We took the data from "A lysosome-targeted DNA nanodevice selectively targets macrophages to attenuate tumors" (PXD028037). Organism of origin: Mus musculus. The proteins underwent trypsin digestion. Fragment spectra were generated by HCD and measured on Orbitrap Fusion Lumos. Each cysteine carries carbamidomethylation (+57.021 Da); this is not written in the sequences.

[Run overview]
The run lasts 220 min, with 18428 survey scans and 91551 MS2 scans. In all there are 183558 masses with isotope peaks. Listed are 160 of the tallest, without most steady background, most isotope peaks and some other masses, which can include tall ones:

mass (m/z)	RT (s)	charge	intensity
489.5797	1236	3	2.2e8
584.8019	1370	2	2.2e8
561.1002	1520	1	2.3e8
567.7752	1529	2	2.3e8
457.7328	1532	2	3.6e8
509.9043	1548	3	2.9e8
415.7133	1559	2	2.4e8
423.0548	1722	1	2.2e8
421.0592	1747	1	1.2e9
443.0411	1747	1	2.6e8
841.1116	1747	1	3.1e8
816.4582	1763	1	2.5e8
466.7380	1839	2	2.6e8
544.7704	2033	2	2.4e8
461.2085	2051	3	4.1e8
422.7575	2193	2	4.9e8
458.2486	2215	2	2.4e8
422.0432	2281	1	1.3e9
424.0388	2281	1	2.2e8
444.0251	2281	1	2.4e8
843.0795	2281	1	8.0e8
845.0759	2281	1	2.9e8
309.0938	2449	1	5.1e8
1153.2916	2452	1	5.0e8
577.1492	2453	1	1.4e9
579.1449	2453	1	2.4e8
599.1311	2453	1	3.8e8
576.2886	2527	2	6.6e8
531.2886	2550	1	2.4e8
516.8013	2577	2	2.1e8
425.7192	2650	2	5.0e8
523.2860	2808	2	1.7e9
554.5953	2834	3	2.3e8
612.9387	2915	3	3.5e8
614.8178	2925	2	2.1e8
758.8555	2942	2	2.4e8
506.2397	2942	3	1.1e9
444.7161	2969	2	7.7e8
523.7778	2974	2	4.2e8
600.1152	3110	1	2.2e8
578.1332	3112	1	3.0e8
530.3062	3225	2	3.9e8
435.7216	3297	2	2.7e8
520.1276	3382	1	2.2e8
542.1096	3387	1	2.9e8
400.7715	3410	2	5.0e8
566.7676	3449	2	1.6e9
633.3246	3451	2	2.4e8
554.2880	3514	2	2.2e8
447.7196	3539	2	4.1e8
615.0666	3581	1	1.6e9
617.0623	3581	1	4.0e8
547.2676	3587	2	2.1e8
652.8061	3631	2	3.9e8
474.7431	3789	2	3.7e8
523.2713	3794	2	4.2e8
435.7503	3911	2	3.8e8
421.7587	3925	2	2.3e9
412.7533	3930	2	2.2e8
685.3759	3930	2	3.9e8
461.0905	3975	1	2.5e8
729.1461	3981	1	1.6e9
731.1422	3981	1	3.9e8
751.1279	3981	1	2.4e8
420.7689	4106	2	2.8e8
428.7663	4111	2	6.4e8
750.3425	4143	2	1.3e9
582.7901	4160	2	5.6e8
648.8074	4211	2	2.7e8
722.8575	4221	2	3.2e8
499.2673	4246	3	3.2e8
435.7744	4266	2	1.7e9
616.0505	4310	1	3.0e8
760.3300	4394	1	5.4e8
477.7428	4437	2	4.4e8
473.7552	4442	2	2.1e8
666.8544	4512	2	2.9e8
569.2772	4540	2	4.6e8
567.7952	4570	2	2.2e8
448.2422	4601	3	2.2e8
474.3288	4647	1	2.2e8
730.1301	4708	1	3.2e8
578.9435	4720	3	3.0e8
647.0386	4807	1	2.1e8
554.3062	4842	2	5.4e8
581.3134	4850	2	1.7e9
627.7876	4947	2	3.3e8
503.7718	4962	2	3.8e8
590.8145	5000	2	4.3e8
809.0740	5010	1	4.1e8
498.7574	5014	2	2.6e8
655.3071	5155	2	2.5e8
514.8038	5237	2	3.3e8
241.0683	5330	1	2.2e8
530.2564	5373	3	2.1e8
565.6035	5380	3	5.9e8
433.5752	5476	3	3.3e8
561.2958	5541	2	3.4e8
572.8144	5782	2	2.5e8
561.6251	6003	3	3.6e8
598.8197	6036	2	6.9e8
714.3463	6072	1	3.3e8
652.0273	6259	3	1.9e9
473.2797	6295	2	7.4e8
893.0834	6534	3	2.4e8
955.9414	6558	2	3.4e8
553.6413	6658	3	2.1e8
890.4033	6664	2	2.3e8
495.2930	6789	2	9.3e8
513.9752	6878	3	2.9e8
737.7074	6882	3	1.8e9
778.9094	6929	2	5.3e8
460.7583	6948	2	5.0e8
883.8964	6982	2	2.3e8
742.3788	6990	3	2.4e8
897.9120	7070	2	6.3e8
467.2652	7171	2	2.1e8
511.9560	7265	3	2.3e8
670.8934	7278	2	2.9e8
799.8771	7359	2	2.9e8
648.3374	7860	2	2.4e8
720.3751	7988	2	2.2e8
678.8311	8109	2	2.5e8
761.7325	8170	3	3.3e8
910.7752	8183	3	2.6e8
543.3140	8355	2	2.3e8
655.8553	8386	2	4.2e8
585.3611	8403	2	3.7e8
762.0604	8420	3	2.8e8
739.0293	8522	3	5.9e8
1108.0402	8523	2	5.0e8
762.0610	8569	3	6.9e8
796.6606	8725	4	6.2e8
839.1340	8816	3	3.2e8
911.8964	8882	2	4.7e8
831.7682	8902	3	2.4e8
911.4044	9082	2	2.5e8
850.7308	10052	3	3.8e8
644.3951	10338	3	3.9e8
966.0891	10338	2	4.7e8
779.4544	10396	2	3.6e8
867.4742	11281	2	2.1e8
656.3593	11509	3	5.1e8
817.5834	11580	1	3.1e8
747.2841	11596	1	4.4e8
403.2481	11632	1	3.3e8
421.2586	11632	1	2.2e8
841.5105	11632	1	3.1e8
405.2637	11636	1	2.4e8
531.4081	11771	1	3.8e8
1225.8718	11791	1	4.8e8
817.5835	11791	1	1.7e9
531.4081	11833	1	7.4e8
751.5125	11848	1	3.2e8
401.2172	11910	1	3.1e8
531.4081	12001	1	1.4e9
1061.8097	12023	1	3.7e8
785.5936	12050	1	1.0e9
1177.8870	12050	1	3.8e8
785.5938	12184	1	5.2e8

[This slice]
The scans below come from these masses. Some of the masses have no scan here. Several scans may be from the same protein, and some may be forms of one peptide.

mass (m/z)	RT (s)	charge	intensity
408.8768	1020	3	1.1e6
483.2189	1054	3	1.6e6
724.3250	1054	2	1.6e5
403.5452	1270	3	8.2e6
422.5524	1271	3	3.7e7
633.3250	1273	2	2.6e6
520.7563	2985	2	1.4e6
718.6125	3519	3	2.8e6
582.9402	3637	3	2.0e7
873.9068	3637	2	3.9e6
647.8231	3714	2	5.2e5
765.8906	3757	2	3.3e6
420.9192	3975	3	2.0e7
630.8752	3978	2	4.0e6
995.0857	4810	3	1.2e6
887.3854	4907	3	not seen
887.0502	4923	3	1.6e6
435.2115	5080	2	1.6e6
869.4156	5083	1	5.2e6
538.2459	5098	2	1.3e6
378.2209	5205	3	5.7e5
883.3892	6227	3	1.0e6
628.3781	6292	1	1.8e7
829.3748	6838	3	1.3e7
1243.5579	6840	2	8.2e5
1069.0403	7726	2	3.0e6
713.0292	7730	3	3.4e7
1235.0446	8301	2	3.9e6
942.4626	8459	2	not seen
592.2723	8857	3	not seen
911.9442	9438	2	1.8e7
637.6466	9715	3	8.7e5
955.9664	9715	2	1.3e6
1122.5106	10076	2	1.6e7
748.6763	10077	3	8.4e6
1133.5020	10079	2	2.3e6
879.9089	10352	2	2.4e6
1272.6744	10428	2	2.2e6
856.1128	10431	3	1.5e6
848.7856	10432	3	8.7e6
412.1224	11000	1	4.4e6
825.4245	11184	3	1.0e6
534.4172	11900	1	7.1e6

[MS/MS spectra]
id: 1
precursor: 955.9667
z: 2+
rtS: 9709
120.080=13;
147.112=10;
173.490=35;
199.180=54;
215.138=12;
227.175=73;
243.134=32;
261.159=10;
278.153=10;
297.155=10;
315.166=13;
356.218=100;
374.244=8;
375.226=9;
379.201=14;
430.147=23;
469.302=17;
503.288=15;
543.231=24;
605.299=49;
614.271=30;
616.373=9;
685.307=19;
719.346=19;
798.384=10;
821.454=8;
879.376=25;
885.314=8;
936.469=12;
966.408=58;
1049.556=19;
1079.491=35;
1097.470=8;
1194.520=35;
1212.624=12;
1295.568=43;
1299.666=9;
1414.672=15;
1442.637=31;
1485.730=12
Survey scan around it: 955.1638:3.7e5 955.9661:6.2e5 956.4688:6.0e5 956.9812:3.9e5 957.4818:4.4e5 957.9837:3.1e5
Peak labels: 147.11 y1, 278.15 y2, 379.20 y3, 605.30 y5, 719.35 y6, 879.38 y7, 966.41 y8, 1079.49 y9, 1194.52 y10, 1295.57 y11, 1442.64 y12, 227.18 b2, 356.22 b3, 469.30 b4, 616.37 b5, 199.18 a2, 215.14 int LE-CO, 243.13 int LE, 261.16 int LF, 503.29 int LELF, 120.08 immonium F
Sequence: LLELFTDLSCNPETMK [99%]

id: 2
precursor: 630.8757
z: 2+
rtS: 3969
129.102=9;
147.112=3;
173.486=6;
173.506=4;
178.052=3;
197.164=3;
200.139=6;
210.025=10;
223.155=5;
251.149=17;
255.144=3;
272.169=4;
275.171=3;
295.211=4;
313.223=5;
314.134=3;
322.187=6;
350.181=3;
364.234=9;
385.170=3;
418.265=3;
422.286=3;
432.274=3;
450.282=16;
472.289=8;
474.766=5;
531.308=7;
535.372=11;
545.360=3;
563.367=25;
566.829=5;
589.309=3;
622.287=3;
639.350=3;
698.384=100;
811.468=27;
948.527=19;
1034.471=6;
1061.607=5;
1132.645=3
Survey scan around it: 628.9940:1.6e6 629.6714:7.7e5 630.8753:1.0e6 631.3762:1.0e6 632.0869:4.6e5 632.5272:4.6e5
Peak labels: 272.17 y2, 472.29 y4, 698.38 y6, 811.47 y7, 948.53 y8, 474.77 y8++, 1061.61 y9, 531.31 y9++, 1132.65 y10, 566.83 y10++, 200.14 b2, 313.22 b3, 450.28 b4, 563.37 b5, 255.14 y2-NH3, 295.21 b3-H2O, 432.27 b4-H2O, 545.36 b5-H2O, 422.29 a4, 535.37 a5, 223.16 int LH-CO, 251.15 int LH, 314.13 int PES, 322.19 int ALH, 364.23 int LHI
Sequence: KALHIPESLPR [99%]

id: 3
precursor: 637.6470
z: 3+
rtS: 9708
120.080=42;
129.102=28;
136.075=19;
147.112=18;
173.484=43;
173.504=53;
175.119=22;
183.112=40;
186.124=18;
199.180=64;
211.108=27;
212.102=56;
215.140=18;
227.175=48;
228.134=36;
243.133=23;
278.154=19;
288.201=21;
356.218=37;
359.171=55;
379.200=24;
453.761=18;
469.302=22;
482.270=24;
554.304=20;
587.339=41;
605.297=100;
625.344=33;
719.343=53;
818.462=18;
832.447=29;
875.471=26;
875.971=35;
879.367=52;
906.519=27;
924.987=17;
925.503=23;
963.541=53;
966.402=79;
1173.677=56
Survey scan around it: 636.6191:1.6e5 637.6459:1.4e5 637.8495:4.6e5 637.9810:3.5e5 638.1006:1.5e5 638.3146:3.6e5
Same neutral mass as scan 1, at another charge and at about the same time. The peaks in common include that scan's b4, y1, y2, y3, y5, y6, y7 and y8.
Peak labels: 147.11 y1, 278.15 y2, 379.20 y3, 605.30 y5, 719.34 y6, 879.37 y7, 966.40 y8, 227.18 b2, 356.22 b3, 469.30 b4, 832.45 b7, 129.10 y1-H2O, 199.18 a2, 212.10 int NP, 215.14 int LE-CO, 243.13 int LE, 120.08 immonium F
Sequence: LLELFTDLSCNPETMK [99%]

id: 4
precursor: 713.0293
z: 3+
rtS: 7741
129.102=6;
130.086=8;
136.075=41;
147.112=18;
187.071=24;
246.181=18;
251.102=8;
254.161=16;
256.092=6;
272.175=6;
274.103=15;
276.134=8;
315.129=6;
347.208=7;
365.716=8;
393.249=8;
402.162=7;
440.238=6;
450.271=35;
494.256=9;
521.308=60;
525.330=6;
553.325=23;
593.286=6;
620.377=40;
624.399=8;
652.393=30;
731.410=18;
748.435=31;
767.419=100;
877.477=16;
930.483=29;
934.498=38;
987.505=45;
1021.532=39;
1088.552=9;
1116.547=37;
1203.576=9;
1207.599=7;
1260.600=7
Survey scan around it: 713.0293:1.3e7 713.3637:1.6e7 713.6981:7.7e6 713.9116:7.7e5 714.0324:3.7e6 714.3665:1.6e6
Peak labels: 147.11 y1, 246.18 y2, 393.25 y3, 450.27 y4, 521.31 y5, 620.38 y6, 748.44 y7, 877.48 y8, 934.50 y9, 1021.53 y10, 1207.60 y12, 254.16 b2, 440.24 b3, 553.33 b4, 652.39 b5, 767.42 b6, 930.48 b7, 987.51 b8, 494.26 b8++, 1116.55 b9, 1203.58 b10, 1260.60 b11, 129.10 y1-H2O, 130.09 y1-NH3, 731.41 y7-NH3, 593.29 b10-H2O++, 525.33 a4, 624.40 a5, 1088.55 a9, 187.07 int GE, 256.09 int GES-H2O, 274.10 int GES, 276.13 int AGF, 315.13 int GEQ, 402.16 int SGEQ, 136.08 immonium Y
Sequence: RPWLVDYGESGEQVAGFVK [99%]

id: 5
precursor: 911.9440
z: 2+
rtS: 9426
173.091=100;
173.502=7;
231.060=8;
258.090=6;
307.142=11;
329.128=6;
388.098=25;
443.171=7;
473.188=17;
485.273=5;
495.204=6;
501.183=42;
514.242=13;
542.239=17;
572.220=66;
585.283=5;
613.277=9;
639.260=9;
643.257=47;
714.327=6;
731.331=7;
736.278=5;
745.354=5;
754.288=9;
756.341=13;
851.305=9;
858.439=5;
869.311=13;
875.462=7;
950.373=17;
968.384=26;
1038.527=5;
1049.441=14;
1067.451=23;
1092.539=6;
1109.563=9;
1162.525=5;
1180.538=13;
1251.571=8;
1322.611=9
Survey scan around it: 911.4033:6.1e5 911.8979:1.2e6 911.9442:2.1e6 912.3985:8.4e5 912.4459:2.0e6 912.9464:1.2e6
Peak labels: 173.09 y2, 714.33 y8, 485.27 b5, 875.46 b8, 1038.53 b9, 1109.56 b10, 745.35 b7-NH3, 858.44 b8-NH3, 1092.54 b10-NH3, 329.13 int APC, 443.17 int PCAGG, 542.24 int PCAGGV
Sequence: SGLNIYNLYAPCAGGVPG [90%]

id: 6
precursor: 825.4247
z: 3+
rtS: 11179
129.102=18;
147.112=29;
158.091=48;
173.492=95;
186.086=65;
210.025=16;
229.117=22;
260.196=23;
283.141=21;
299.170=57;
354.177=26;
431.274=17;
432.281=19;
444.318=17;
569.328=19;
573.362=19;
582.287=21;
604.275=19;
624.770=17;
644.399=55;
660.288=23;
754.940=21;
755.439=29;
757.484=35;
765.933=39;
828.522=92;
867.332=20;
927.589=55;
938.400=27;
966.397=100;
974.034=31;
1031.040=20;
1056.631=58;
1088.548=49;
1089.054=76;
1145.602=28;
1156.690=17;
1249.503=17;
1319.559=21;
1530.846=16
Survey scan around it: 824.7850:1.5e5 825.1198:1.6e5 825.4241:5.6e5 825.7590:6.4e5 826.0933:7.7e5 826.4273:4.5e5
Peak labels: 147.11 y1, 260.20 y2, 444.32 y4, 573.36 y5, 644.40 y6, 757.48 y7, 828.52 y8, 927.59 y9, 1056.63 y10, 754.94 y16++, 1031.04 y21++, 1088.55 y22++, 186.09 b2, 299.17 b3, 867.33 b8, 966.40 b9, 1319.56 b14, 129.10 y1-H2O, 158.09 a2, 938.40 a9, 229.12 int ID, 283.14 int PGAG, 354.18 int PGAGA, 755.44 y16++ isotope, 1089.05 y22++ isotope
Sequence: NAIDDGCVVPGAGAVEVALAEALIK and a sodium ion in place of a proton (+21.982 Da), position not fixed by the fragments [90%]

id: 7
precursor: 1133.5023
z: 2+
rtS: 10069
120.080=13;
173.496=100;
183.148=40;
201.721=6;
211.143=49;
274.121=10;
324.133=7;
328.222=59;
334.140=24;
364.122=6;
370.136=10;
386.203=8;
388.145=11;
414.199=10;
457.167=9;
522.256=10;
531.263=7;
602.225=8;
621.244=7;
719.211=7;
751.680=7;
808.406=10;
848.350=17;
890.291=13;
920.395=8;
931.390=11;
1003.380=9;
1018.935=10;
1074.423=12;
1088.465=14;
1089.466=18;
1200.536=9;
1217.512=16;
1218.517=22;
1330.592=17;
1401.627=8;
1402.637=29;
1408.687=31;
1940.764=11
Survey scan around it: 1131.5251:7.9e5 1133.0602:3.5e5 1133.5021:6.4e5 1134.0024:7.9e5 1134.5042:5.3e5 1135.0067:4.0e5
Peak labels: 328.22 y3, 522.26 y5, 1088.47 y10, 1217.51 y11, 1330.59 y12, 1401.63 y13, 388.15 b5, 370.14 b5-H2O, 457.17 b6-H2O, 120.08 immonium F, 1089.47 y10 isotope, 1218.52 y11 isotope
Sequence: GGTGDSYNLAIESACTFGDPIV plus a sodium ion in place of a proton (+21.982 Da), site not determined [40%]

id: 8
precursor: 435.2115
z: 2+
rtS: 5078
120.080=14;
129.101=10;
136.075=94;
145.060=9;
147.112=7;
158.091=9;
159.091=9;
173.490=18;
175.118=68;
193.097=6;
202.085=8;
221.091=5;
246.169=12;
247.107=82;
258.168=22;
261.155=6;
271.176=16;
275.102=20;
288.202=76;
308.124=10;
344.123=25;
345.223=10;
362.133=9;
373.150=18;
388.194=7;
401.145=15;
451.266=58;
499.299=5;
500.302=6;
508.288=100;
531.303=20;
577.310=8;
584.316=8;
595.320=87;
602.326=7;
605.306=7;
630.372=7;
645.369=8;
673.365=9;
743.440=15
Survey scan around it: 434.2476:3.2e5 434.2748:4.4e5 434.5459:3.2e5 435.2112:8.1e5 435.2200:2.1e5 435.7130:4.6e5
Peak labels: 175.12 y1, 288.20 y2, 451.27 y3, 508.29 y4, 595.32 y5, 275.10 b2, 362.13 b3, 158.09 y1-NH3, 271.18 y2-NH3, 577.31 y5-H2O, 344.12 b3-H2O, 401.15 b4-H2O, 247.11 a2, 145.06 int SG, 193.10 int GY-CO, 221.09 int GY, 308.12 int YSG, 136.08 immonium Y
Sequence: [Gln->pyro-Glu]-QYSGYLR [99%]

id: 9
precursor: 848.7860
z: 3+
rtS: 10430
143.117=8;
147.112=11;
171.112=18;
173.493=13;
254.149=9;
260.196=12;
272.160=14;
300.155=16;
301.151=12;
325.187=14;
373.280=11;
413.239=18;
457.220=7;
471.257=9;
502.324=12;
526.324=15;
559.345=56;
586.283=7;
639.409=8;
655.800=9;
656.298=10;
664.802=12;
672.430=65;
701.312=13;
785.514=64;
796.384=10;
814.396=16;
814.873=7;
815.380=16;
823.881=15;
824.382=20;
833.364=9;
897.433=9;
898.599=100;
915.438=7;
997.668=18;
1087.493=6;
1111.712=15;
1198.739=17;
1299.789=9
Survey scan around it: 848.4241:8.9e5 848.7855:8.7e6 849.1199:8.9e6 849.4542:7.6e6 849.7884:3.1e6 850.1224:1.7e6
Peak labels: 147.11 y1, 260.20 y2, 373.28 y3, 502.32 y4, 559.35 y5, 672.43 y6, 785.51 y7, 898.60 y8, 997.67 y9, 1111.71 y10, 1198.74 y11, 1299.79 y12, 171.11 b2, 272.16 b3, 471.26 b5, 586.28 b6, 701.31 b7, 814.40 b8, 915.44 b9, 1087.49 b11, 254.15 b3-H2O, 325.19 b4-H2O, 796.38 b8-H2O, 897.43 b9-H2O, 143.12 a2, 300.16 int IGE, 301.15 int TAQ, 413.24 int IIGE
Sequence: VATAQDDITGDGTTSNVLIIGELLK [99%]

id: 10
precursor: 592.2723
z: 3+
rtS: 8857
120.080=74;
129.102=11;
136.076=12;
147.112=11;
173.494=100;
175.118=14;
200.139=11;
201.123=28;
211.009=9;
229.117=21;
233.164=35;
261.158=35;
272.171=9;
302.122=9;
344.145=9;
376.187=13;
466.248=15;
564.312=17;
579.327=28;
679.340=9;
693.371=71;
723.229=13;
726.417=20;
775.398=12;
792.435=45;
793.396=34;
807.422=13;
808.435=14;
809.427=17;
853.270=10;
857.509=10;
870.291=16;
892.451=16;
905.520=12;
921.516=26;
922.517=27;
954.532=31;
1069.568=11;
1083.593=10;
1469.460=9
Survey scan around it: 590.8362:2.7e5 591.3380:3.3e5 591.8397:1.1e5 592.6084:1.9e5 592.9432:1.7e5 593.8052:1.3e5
Peak labels: 175.12 y1, 466.25 y3, 579.33 y4, 693.37 y5, 792.44 y6, 905.52 y7, 723.23 b5, 870.29 b6, 775.40 y6-NH3, 853.27 b6-NH3, 120.08 immonium F, 136.08 immonium Y
Sequence: WDM[Oxidation]CNFLVNLQYR [99%]

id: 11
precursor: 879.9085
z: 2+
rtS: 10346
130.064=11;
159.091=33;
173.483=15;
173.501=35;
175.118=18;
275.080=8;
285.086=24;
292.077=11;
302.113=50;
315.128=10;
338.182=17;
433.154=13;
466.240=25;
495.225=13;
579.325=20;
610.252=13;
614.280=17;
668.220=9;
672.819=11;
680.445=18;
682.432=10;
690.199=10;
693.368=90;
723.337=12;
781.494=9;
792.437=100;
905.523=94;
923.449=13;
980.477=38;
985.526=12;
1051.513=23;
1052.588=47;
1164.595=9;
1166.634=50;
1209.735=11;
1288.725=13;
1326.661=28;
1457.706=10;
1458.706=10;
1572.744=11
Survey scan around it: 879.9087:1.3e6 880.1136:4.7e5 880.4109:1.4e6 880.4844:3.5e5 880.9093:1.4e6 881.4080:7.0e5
Compared with scan 10, the neutral mass is about 15.99 Da lighter. The peaks in common include scan 10's y1, y3, y4, y5, y6 and y7.
Peak labels: 175.12 y1, 338.18 y2, 466.24 y3, 579.33 y4, 693.37 y5, 792.44 y6, 905.52 y7, 1052.59 y8, 1166.63 y9, 1326.66 y10, 1457.71 y11, 1572.74 y12, 302.11 b2, 433.15 b3, 690.20 b5-NH3, 275.08 int CN, 292.08 int MC, 159.09 immonium W, 1458.71 y11 isotope
Sequence: WDMCNFLVNLQYR [99%]

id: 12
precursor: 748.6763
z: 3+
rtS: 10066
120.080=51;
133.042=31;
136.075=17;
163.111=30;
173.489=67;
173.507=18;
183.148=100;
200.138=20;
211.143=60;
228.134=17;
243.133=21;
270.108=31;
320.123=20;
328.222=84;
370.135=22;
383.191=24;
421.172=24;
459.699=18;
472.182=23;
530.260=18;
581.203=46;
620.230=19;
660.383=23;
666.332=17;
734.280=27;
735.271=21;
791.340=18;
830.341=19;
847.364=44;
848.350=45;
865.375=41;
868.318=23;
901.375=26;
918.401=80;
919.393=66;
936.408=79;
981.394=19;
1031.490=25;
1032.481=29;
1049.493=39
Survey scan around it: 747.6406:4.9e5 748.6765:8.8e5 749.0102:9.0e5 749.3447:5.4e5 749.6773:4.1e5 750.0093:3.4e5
Peak labels: 328.22 y3, 865.38 b9, 936.41 b10, 1049.49 b11, 370.14 b5-H2O, 620.23 b7-H2O, 734.28 b8-H2O, 735.27 b8-NH3, 847.36 b9-H2O, 848.35 b9-NH3, 918.40 b10-H2O, 919.39 b10-NH3, 1031.49 b11-H2O, 1032.48 b11-NH3, 183.15 int PI-CO, 200.14 int NL-CO, 211.14 int PI, 228.13 int NL, 243.13 int IE, 270.11 int GDP, 320.12 int FGD, 383.19 int GDPI, 421.17 int TFGD, 120.08 immonium F, 133.04 immonium C(cam), 136.08 immonium Y
Sequence: GGTGDSYNLAIESACTFGDPIV [60%]

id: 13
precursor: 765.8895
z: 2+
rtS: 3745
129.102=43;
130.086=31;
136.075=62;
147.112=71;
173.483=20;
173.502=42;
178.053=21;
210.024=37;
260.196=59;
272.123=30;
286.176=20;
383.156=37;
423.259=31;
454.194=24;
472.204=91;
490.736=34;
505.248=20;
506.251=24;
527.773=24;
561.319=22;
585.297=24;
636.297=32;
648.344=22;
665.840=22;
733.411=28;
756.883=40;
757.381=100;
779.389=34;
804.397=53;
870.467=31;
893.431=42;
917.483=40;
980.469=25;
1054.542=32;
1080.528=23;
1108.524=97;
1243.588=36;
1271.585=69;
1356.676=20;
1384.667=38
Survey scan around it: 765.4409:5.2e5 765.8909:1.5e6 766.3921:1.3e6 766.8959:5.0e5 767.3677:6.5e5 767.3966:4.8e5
Peak labels: 147.11 y1, 260.20 y2, 423.26 y3, 561.32 b4, 648.34 b5, 779.39 b6, 893.43 b7, 980.47 b8, 490.74 b8++, 1108.52 b9, 1271.59 b10, 636.30 b10++, 1384.67 b11, 129.10 y1-H2O, 130.09 y1-NH3, 1080.53 y9-H2O, 1243.59 y10-H2O, 1356.68 y11-H2O, 756.88 prec-H2O++, 757.38 prec-NH3++, 136.08 immonium Y
Sequence: RLYQSMNSQYLK [99%]

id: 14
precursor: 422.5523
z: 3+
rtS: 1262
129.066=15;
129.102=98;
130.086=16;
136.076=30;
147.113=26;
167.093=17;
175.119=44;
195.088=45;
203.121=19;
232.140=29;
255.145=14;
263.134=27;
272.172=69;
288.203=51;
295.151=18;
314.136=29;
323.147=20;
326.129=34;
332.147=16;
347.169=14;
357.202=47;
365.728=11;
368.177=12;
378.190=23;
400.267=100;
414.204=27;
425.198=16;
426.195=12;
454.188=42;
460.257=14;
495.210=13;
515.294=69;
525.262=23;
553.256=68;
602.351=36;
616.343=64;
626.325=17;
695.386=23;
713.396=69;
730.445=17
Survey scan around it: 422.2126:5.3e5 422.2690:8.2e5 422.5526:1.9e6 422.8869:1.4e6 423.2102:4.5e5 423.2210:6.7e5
Peak labels: 175.12 y1, 272.17 y2, 400.27 y3, 515.29 y4, 616.34 y5, 713.40 y6, 357.20 y6++, 129.07 b2, 323.15 b4, 454.19 b5, 553.26 b6, 255.15 y2-NH3, 695.39 y6-H2O, 295.15 a4, 426.20 a5, 525.26 a6, 167.09 int GH-CO, 195.09 int GH, 314.14 int PTD, 326.13 int GHM, 368.18 int HMV, 425.20 int GHMV
Sequence: GAGHMVPTDKPR [99%]

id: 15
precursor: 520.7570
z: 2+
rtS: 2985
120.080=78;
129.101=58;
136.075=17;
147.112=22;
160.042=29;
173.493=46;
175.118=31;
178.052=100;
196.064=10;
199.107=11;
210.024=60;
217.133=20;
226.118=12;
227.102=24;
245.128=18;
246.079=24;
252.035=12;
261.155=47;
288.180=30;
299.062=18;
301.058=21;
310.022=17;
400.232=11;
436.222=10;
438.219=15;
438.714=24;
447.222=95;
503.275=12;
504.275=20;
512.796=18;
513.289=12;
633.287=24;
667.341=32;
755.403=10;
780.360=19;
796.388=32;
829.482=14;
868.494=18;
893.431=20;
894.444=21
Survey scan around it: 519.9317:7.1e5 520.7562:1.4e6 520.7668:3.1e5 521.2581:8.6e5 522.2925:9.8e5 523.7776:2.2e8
Peak labels: 147.11 y1, 261.16 y2, 504.28 y4, 667.34 y5, 796.39 y6, 893.43 y7, 447.22 y7++, 245.13 b2, 780.36 b6, 129.10 y1-H2O, 438.22 y7-H2O++, 438.71 y7-NH3++, 217.13 a2, 199.11 int PE-CO, 227.10 int PE, 633.29 int PEYKD, 120.08 immonium F, 136.08 immonium Y
Sequence: FPEYKDNK [99%]

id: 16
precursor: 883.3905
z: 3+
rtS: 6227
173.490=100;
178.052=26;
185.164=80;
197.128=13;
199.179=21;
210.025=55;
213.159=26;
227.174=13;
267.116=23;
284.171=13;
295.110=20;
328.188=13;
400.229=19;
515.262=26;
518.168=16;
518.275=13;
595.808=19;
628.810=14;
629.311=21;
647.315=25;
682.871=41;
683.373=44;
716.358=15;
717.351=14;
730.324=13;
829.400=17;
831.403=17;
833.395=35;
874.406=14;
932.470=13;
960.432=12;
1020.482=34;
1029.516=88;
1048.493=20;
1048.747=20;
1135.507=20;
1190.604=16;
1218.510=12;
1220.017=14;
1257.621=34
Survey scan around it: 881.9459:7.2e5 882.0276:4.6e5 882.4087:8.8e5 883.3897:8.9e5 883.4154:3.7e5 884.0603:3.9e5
Peak labels: 284.17 y2, 518.28 y4, 647.32 y5, 833.40 y6, 932.47 y7, 1029.52 y8, 515.26 y8++, 1257.62 y10, 629.31 y10++, 1218.51 y22++, 213.16 b2, 328.19 b3, 730.32 b7, 185.16 a2
Sequence: VIDCGNAGSCEGGNDLPVWEYAHK [90%]

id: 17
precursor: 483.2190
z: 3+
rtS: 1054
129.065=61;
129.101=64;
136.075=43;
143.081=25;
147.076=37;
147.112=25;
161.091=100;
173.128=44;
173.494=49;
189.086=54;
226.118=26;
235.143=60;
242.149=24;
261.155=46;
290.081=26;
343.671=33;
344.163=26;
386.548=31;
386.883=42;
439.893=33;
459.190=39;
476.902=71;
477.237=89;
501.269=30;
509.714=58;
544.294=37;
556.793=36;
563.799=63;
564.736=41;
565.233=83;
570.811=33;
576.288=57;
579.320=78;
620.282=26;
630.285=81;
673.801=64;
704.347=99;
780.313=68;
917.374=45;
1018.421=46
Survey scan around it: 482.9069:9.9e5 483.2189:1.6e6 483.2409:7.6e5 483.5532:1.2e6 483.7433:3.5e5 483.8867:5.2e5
Peak labels: 147.11 y1, 261.16 y2, 620.28 y5, 780.31 y6, 917.37 y7, 459.19 y7++, 1018.42 y8, 509.71 y8++, 630.29 y10++, 673.80 y11++, 189.09 b2, 129.10 y1-H2O, 564.74 y9-H2O++, 565.23 y9-NH3++, 161.09 a2
Sequence: TSLQTHCCAQNK [99%]

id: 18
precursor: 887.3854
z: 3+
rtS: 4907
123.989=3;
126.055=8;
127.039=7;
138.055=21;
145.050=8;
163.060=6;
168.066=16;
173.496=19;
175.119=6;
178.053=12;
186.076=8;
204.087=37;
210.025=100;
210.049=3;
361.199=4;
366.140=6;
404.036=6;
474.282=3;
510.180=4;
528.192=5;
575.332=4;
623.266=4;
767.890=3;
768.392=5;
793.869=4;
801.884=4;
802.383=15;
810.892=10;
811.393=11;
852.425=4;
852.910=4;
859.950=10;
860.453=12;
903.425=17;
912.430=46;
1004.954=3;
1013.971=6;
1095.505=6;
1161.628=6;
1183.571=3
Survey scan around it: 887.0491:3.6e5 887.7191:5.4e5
Peak labels: 175.12 y1, 361.20 y2, 474.28 y3, 575.33 y4, 510.18 b4-H2O, 623.27 b5-H2O, 138.06 HexNAc fragment, 168.07 HexNAc-2H2O, 186.08 HexNAc-H2O, 204.09 HexNAc, 366.14 HexHexNAc, 528.19 Hex2HexNAc, 810.89 Y0++, 912.43 Y1++, 1013.97 Y2++, 811.39 Y0++ isotope
Sequence: ECHTIQNYTLWR with an N-glycan of about 1038 Da, composition not settled, taking the precursor as the M+1 isotope peak [90%]

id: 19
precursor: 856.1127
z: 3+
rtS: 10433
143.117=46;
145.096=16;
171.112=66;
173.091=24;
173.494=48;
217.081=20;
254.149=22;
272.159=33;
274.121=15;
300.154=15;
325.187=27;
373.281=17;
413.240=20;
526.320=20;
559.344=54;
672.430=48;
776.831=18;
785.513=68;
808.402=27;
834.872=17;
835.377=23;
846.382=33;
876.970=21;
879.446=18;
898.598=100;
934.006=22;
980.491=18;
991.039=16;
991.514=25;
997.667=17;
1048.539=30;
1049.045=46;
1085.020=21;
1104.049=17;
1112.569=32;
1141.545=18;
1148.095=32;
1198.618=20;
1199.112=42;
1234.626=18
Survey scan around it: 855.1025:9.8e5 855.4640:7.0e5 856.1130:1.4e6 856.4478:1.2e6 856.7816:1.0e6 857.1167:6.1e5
Against scan 9, the neutral mass is about 21.98 Da heavier. Recurring here: scan 9's b2, b3, y3, y5, y6, y7, y8 and y9.
Peak labels: 373.28 y3, 559.34 y5, 672.43 y6, 785.51 y7, 898.60 y8, 997.67 y9, 876.97 y17++, 1048.54 y20++, 1112.57 y21++, 1148.10 y22++, 1198.62 y23++, 171.11 b2, 272.16 b3, 1104.05 y21-NH3++, 254.15 b3-H2O, 325.19 b4-H2O, 143.12 a2, 145.10 int AT-CO, 173.09 int AT, 300.15 int IGE, 413.24 int IIGE, 1049.05 y20++ isotope, 1199.11 y23++ isotope
Sequence: VATAQDDITGDGTTSNVLIIGELLK + a sodium ion in place of a proton (+21.982 Da) (site open) [90%]

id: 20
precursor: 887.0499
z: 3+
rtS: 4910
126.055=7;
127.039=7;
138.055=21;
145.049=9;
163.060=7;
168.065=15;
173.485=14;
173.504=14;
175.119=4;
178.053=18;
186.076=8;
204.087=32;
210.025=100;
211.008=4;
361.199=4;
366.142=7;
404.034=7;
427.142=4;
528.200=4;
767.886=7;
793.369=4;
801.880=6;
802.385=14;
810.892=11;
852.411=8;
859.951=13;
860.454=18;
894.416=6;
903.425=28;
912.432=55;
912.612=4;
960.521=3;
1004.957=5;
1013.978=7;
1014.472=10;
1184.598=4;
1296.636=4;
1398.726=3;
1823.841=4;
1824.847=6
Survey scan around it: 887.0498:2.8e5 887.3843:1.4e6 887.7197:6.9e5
Peak labels: 175.12 y1, 361.20 y2, 427.14 b3, 138.06 HexNAc fragment, 168.07 HexNAc-2H2O, 186.08 HexNAc-H2O, 204.09 HexNAc, 366.14 HexHexNAc, 528.20 Hex2HexNAc, 810.89 Y0++, 912.43 Y1++, 1013.98 Y2++, 1823.84 Y1, 1014.47 Y2++ isotope, 1824.85 Y1 isotope
Sequence: ECHTIQNYTLWR with an N-glycan of about 1038 Da, composition not settled [90%]

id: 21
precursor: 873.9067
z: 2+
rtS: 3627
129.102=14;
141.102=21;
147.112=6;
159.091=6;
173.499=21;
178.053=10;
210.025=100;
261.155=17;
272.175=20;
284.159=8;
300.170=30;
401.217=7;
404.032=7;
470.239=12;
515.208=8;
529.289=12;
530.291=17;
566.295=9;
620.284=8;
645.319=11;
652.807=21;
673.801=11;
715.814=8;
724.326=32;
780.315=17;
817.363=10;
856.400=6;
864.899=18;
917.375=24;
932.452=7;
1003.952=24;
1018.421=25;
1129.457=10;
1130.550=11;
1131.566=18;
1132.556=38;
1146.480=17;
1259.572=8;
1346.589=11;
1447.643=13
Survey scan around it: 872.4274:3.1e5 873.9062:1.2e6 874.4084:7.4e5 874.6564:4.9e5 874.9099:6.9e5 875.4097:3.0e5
Compared with scan 17, the neutral mass is about 299.16 Da heavier. Recurring here: that scan's y1, y2, y5, y6, y7, y8 and y11++.
Peak labels: 147.11 y1, 261.16 y2, 620.28 y5, 780.32 y6, 917.38 y7, 1018.42 y8, 1146.48 y9, 1259.57 y10, 1346.59 y11, 673.80 y11++, 1447.64 y12, 724.33 y12++, 817.36 y13++, 300.17 b2, 401.22 b3, 129.10 y1-H2O, 1129.46 y9-NH3, 715.81 y12-NH3++, 470.24 b4-H2O, 272.18 a2, 864.90 prec-H2O++, 159.09 immonium W
Sequence: LWTSLQTHCCAQNK [99%]

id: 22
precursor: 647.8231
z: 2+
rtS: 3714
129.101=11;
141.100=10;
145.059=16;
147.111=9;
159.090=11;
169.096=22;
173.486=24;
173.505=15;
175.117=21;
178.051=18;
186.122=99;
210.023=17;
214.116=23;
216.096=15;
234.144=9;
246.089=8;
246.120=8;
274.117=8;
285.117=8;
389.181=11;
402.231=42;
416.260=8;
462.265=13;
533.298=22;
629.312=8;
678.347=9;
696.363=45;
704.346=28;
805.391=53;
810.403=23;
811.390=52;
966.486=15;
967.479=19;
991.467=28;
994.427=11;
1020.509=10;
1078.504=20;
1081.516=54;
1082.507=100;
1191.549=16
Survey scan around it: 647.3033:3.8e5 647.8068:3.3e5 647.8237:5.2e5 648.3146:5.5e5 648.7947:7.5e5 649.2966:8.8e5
Peak labels: 175.12 y1, 462.27 y4, 533.30 y5, 696.36 y6, 810.40 y7, 966.49 y9, 1081.52 y10, 214.12 b2, 678.35 y6-H2O, 186.12 a2
Sequence: NVN[Deamidated]GVNYASVTR [60%]; else NVNGVN[Deamidated]YASVTR [40%]
The fragments leave the site open.

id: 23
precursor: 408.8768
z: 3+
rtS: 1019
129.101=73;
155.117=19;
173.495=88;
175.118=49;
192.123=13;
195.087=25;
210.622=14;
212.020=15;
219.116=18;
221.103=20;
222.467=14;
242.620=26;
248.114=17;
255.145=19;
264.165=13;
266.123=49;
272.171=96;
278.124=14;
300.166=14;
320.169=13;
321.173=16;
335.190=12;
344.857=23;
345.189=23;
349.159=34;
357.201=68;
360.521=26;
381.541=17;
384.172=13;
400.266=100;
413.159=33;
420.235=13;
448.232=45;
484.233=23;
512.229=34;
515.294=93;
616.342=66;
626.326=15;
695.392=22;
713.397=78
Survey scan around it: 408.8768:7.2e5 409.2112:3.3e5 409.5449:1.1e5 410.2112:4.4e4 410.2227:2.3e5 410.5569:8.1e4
Compared with scan 14, this peptide measures about 41.03 Da lighter. Shared peaks include that scan's y1, y2, y3, y4, y5, y6 and y6++. Shifted by that mass: that scan's b5 to 413.16 (b4 here), b6 to 512.23 (b5 here).
Peak labels: 175.12 y1, 272.17 y2, 400.27 y3, 515.29 y4, 616.34 y5, 713.40 y6, 357.20 y6++, 266.12 b3, 413.16 b4, 512.23 b5, 255.15 y2-NH3, 192.12 y3-NH3++, 300.17 y5-NH3++, 695.39 y6-H2O, 248.11 b3-H2O, 349.16 b4-CH4SO, 448.23 b5-CH4SO, 484.23 a5, 195.09 int GH, 384.17 int HM[Oxidation]V
Sequence: AGHM[Oxidation]VPTDKPR [99%]

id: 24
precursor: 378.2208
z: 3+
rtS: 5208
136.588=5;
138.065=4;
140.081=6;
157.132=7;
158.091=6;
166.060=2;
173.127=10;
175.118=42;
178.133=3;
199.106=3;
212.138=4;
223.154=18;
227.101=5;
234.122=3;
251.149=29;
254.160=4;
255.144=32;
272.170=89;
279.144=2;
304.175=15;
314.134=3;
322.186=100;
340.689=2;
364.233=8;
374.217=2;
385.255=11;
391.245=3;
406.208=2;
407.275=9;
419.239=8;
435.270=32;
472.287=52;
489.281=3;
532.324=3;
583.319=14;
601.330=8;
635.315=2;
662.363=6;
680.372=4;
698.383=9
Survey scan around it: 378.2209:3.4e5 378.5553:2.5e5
Compared with scan 2, this peptide measures about 128.10 Da lighter. The peaks in common include that scan's y2, y4 and y6. Shifted by that mass: that scan's b4 to 322.19 (b3 here), b5 to 435.27 (b4 here).
Peak labels: 175.12 y1, 272.17 y2, 136.59 y2++, 385.26 y3, 472.29 y4, 601.33 y5, 698.38 y6, 322.19 b3, 435.27 b4, 532.32 b5, 158.09 y1-NH3, 254.16 y2-H2O, 255.14 y2-NH3, 583.32 y5-H2O, 680.37 y6-H2O, 340.69 y6-H2O++, 304.18 b3-H2O, 157.13 a2, 407.28 a4, 199.11 int PE-CO, 223.15 int LH-CO, 227.10 int PE, 251.15 int LH, 314.13 int PES, 364.23 int LHI
Sequence: ALHIPESLPR [99%]

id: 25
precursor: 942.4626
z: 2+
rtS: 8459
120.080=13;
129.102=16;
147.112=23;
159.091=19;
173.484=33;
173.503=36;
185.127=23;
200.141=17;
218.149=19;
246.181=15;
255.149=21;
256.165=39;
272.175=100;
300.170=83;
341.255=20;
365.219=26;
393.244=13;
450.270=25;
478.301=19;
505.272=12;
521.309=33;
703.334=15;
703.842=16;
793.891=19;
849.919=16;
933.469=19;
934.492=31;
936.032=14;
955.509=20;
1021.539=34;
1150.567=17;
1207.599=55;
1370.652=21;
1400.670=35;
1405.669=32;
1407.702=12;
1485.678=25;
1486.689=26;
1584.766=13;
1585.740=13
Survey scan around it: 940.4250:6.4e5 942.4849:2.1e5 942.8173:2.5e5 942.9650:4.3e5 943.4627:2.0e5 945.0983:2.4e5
Against scan 4, this peptide measures about 253.16 Da lighter. Recurring here: that scan's y1, y2, y3, y4, y5, y9, y10 and y12. Shifted by that mass: that scan's b4 to 300.17 (b2 here).
Peak labels: 147.11 y1, 246.18 y2, 393.24 y3, 450.27 y4, 521.31 y5, 934.49 y9, 1021.54 y10, 1150.57 y11, 1207.60 y12, 1370.65 y13, 1485.68 y14, 1584.77 y15, 300.17 b2, 129.10 y1-H2O, 272.18 a2, 933.47 prec-H2O++, 120.08 immonium F, 159.09 immonium W, 1486.69 y14 isotope
Sequence: WLVDYGESGEQVAGFVK [99%]

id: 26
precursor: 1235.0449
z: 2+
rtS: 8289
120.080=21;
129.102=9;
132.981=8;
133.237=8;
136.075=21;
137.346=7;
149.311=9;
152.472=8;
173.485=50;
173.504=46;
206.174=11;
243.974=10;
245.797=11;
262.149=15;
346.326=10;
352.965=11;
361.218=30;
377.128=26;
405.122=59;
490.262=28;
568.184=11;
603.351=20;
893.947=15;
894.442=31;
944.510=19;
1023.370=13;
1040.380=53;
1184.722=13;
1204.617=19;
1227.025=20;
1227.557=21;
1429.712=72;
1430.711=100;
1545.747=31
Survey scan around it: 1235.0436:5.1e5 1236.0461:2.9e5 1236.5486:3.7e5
Peak labels: 262.15 y2, 361.22 y3, 490.26 y4, 603.35 y5, 944.51 y8, 1429.71 y12, 893.95 y15++, 405.12 b3, 568.18 b4, 1040.38 b8, 1023.37 b8-NH3, 377.13 a3, 120.08 immonium F, 136.08 immonium Y, 894.44 y15++ isotope, 1430.71 y12 isotope
Sequence: CN[Ammonia-loss]FYDNKDPECVNNLLEVSR [40%]

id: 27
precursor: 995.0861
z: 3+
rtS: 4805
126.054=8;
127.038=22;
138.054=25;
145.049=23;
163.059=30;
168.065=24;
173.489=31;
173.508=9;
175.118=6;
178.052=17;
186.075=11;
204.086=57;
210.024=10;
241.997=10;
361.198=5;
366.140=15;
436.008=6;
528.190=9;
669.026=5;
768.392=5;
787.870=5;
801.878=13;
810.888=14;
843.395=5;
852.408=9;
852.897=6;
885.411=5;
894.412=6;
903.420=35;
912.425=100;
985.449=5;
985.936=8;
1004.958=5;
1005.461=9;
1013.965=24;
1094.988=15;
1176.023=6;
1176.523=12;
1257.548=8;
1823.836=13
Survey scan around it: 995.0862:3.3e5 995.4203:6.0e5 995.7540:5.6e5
Peak labels: no ion series assigned
Sequence: unknown

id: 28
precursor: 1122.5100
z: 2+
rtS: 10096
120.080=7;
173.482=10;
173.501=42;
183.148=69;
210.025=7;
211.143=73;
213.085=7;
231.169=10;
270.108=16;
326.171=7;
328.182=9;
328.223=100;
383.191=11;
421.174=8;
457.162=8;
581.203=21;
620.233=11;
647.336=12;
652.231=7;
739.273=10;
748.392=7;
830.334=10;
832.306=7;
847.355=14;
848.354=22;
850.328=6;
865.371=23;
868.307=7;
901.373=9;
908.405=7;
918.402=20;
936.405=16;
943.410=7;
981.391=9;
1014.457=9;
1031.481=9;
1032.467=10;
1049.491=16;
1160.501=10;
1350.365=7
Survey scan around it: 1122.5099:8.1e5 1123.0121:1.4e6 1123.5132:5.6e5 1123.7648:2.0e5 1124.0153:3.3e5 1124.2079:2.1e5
Peak labels: 231.17 y2, 328.22 y3, 647.34 y6, 748.39 y7, 908.41 y8, 865.37 b9, 936.41 b10, 1049.49 b11, 457.16 b6-H2O, 620.23 b7-H2O, 847.36 b9-H2O, 848.35 b9-NH3, 918.40 b10-H2O, 1031.48 b11-H2O, 1032.47 b11-NH3, 1160.50 b12-H2O, 183.15 int PI-CO, 211.14 int PI, 213.09 int DP, 270.11 int GDP, 326.17 int DPI, 383.19 int GDPI, 421.17 int TFGD, 120.08 immonium F
Sequence: GGTGDSYNLAIESACTFGDPIV [90%]

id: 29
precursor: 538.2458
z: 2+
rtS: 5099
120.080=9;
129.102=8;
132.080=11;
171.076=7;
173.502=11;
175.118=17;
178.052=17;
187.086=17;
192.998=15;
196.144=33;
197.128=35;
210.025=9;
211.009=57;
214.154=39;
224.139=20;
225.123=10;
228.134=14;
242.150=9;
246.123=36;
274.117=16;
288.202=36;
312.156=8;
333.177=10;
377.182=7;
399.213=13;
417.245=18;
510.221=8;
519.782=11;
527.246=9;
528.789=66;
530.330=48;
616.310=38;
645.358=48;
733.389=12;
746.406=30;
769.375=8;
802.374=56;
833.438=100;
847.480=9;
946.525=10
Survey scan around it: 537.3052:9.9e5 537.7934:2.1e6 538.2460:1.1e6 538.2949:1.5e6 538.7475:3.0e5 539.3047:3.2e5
Peak labels: 333.18 y3, 616.31 y5, 802.37 y7, 274.12 b2, 129.10 y1-H2O, 246.12 a2
Sequence: SWGEPWGEK [50%]

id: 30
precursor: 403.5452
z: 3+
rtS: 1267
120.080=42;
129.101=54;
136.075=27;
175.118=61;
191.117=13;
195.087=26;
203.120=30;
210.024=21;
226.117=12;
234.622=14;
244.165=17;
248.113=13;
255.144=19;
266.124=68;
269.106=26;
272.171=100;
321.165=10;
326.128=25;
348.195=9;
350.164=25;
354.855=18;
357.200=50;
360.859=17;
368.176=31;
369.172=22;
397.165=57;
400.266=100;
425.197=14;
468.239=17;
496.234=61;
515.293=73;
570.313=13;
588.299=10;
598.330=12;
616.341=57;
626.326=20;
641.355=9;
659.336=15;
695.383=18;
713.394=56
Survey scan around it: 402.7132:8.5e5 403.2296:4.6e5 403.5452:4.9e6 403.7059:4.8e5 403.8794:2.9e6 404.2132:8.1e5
Relative to scan 23, the neutral mass is about 15.99 Da lighter. Shared peaks include scan 23's b3, y1, y2, y3, y4, y5, y6 and y6++. Shifted by that mass: scan 23's b4 to 397.17, b5 to 496.23.
Peak labels: 175.12 y1, 272.17 y2, 400.27 y3, 515.29 y4, 616.34 y5, 713.39 y6, 357.20 y6++, 360.86 y9+++, 266.12 b3, 397.17 b4, 496.23 b5, 255.14 y2-NH3, 598.33 y5-H2O, 695.38 y6-H2O, 348.20 y6-H2O++, 248.11 b3-H2O, 369.17 a4, 468.24 a5, 195.09 int GH, 269.11 int HM, 326.13 int GHM, 368.18 int HMV, 425.20 int GHMV
Sequence: AGHMVPTDKPR [99%]

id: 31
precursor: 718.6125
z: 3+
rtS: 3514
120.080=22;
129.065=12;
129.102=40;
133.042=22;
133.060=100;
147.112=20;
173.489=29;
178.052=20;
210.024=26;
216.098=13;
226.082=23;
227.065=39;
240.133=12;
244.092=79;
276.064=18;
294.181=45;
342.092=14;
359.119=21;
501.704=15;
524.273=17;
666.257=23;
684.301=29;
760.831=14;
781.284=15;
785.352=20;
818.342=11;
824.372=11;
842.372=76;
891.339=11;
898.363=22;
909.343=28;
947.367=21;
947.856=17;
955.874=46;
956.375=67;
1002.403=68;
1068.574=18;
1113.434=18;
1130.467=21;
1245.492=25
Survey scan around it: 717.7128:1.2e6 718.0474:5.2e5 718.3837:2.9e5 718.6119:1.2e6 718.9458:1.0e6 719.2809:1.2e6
Peak labels: 147.11 y1, 294.18 y2, 524.27 y4, 684.30 y5, 785.35 y6, 842.37 y7, 1002.40 y8, 501.70 y8++, 1130.47 y9, 1245.49 y10, 760.83 y12++, 818.34 y13++, 898.36 y14++, 955.87 y15++, 244.09 b2, 359.12 b3, 909.34 b7, 129.10 y1-H2O, 824.37 y7-H2O, 1113.43 y9-NH3, 947.37 y15-NH3++, 226.08 b2-H2O, 227.07 b2-NH3, 342.09 b3-NH3, 891.34 b7-H2O, 216.10 a2, 276.06 int DC, 120.08 immonium F, 133.04 immonium C(cam), 956.38 y15++ isotope
Sequence: DQDCDKFN[Deamidated]QCGTCTEFK [95%]

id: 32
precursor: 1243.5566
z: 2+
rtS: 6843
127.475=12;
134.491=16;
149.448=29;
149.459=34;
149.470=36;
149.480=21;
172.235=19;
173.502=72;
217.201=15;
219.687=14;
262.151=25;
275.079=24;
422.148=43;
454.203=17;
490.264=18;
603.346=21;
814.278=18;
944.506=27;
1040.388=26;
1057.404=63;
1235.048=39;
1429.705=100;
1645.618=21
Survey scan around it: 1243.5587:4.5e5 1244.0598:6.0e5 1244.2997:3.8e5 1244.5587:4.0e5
Peak labels: 262.15 y2, 490.26 y4, 603.35 y5, 944.51 y8, 1429.71 y12, 275.08 b2, 422.15 b3, 814.28 b6, 1057.40 b8, 1040.39 b8-NH3, 1235.05 prec-NH3++
Sequence: CNFYDNKDPECVNNLLEVSR [90%]

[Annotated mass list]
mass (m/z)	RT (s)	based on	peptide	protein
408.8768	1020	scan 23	AGHM[Oxidation]VPTDKPR	Ctsa
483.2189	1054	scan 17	TSLQTHCCAQNK	Ctsa
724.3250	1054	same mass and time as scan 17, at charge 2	TSLQTHCCAQNK	Ctsa
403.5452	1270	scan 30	AGHMVPTDKPR	Ctsa
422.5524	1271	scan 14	GAGHMVPTDKPR	Ctsa
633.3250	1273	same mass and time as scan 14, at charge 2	GAGHMVPTDKPR	Ctsa
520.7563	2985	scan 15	FPEYKDNK	Ctsa
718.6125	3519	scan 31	DQDCDKFN[Deamidated]QCGTCTEFK	Ctsz
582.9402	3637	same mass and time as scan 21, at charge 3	LWTSLQTHCCAQNK	Ctsa
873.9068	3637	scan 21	LWTSLQTHCCAQNK	Ctsa
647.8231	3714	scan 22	NVN[Deamidated]GVNYASVTR (site uncertain)	Ctsz
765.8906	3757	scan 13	RLYQSMNSQYLK	Ctsa
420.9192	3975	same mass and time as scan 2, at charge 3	KALHIPESLPR	Ctsa
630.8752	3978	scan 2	KALHIPESLPR	Ctsa
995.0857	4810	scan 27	unlabelled	-
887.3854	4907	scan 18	ECHTIQNYTLWR carrying about 1038 Da of N-glycan of unsettled composition, taking the precursor as the M+1 isotope peak	Ctsz
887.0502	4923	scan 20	ECHTIQNYTLWR with an N-glycan of about 1038 Da, composition not settled	Ctsz
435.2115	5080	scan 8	[Gln->pyro-Glu]-QYSGYLR	Ctsa
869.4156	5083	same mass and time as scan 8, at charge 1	[Gln->pyro-Glu]-QYSGYLR	Ctsa
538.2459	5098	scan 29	SWGEPWGEK (uncertain)	Ctsz, if the peptide is right
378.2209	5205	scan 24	ALHIPESLPR	Ctsa
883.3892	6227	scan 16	VIDCGNAGSCEGGNDLPVWEYAHK	Ctsz
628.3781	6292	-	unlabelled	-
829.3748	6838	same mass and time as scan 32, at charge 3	CNFYDNKDPECVNNLLEVSR	Ctsa
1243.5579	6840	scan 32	CNFYDNKDPECVNNLLEVSR	Ctsa
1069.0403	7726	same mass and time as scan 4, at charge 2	RPWLVDYGESGEQVAGFVK	Ctsa
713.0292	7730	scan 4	RPWLVDYGESGEQVAGFVK	Ctsa
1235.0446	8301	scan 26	CN[Ammonia-loss]FYDNKDPECVNNLLEVSR (only a guess)	Ctsa, if the peptide is right
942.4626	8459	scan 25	WLVDYGESGEQVAGFVK	Ctsa
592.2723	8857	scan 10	WDM[Oxidation]CNFLVNLQYR	Ctsa
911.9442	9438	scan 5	SGLNIYNLYAPCAGGVPG	Ctsa
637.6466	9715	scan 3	LLELFTDLSCNPETMK	Brox
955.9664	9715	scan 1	LLELFTDLSCNPETMK	Brox
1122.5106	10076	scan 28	GGTGDSYNLAIESACTFGDPIV	Ctsz
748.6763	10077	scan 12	GGTGDSYNLAIESACTFGDPIV (uncertain)	Ctsz, if the peptide is right
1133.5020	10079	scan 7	GGTGDSYNLAIESACTFGDPIV with a sodium ion in place of a proton (+21.982 Da); the site is not settled (only a guess)	Ctsz, if the peptide is right
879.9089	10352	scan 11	WDMCNFLVNLQYR	Ctsa
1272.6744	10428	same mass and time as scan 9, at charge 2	VATAQDDITGDGTTSNVLIIGELLK	Cct6a
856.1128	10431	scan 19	VATAQDDITGDGTTSNVLIIGELLK plus a sodium ion in place of a proton (+21.982 Da), site not determined	Cct6a
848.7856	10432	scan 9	VATAQDDITGDGTTSNVLIIGELLK	Cct6a
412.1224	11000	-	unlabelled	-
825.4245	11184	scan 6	NAIDDGCVVPGAGAVEVALAEALIK with a sodium ion in place of a proton (+21.982 Da); the site is not settled	Cct6a
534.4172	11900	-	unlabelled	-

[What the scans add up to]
- Scans 2, 4, 5, 8, 10, 11, 13, 14, 15, 17, 21, 23, 24, 25, 30 and 32: 14 peptides of Lysosomal protective protein (Ctsa, P16675). These scans cover residues 44-50, 159-166, 227-260, 265-282, 342-377, 418-436 and 448-459 of its 474 residues. Scan 26 may belong here too.
- Scans 6, 9 and 19: 2 peptides of T-complex protein 1 subunit zeta (Cct6a, P80317). These scans cover residues 80-104 and 400-424 of its 531 residues.
- Scans 16, 18, 20, 22, 28 and 31: 5 peptides of Cathepsin Z (Ctsz, Q9WUU7). These scans cover residues 72-83, 125-148, 163-191 and 285-306 of its 306 residues. Scans 7, 12 and 29 may belong here too.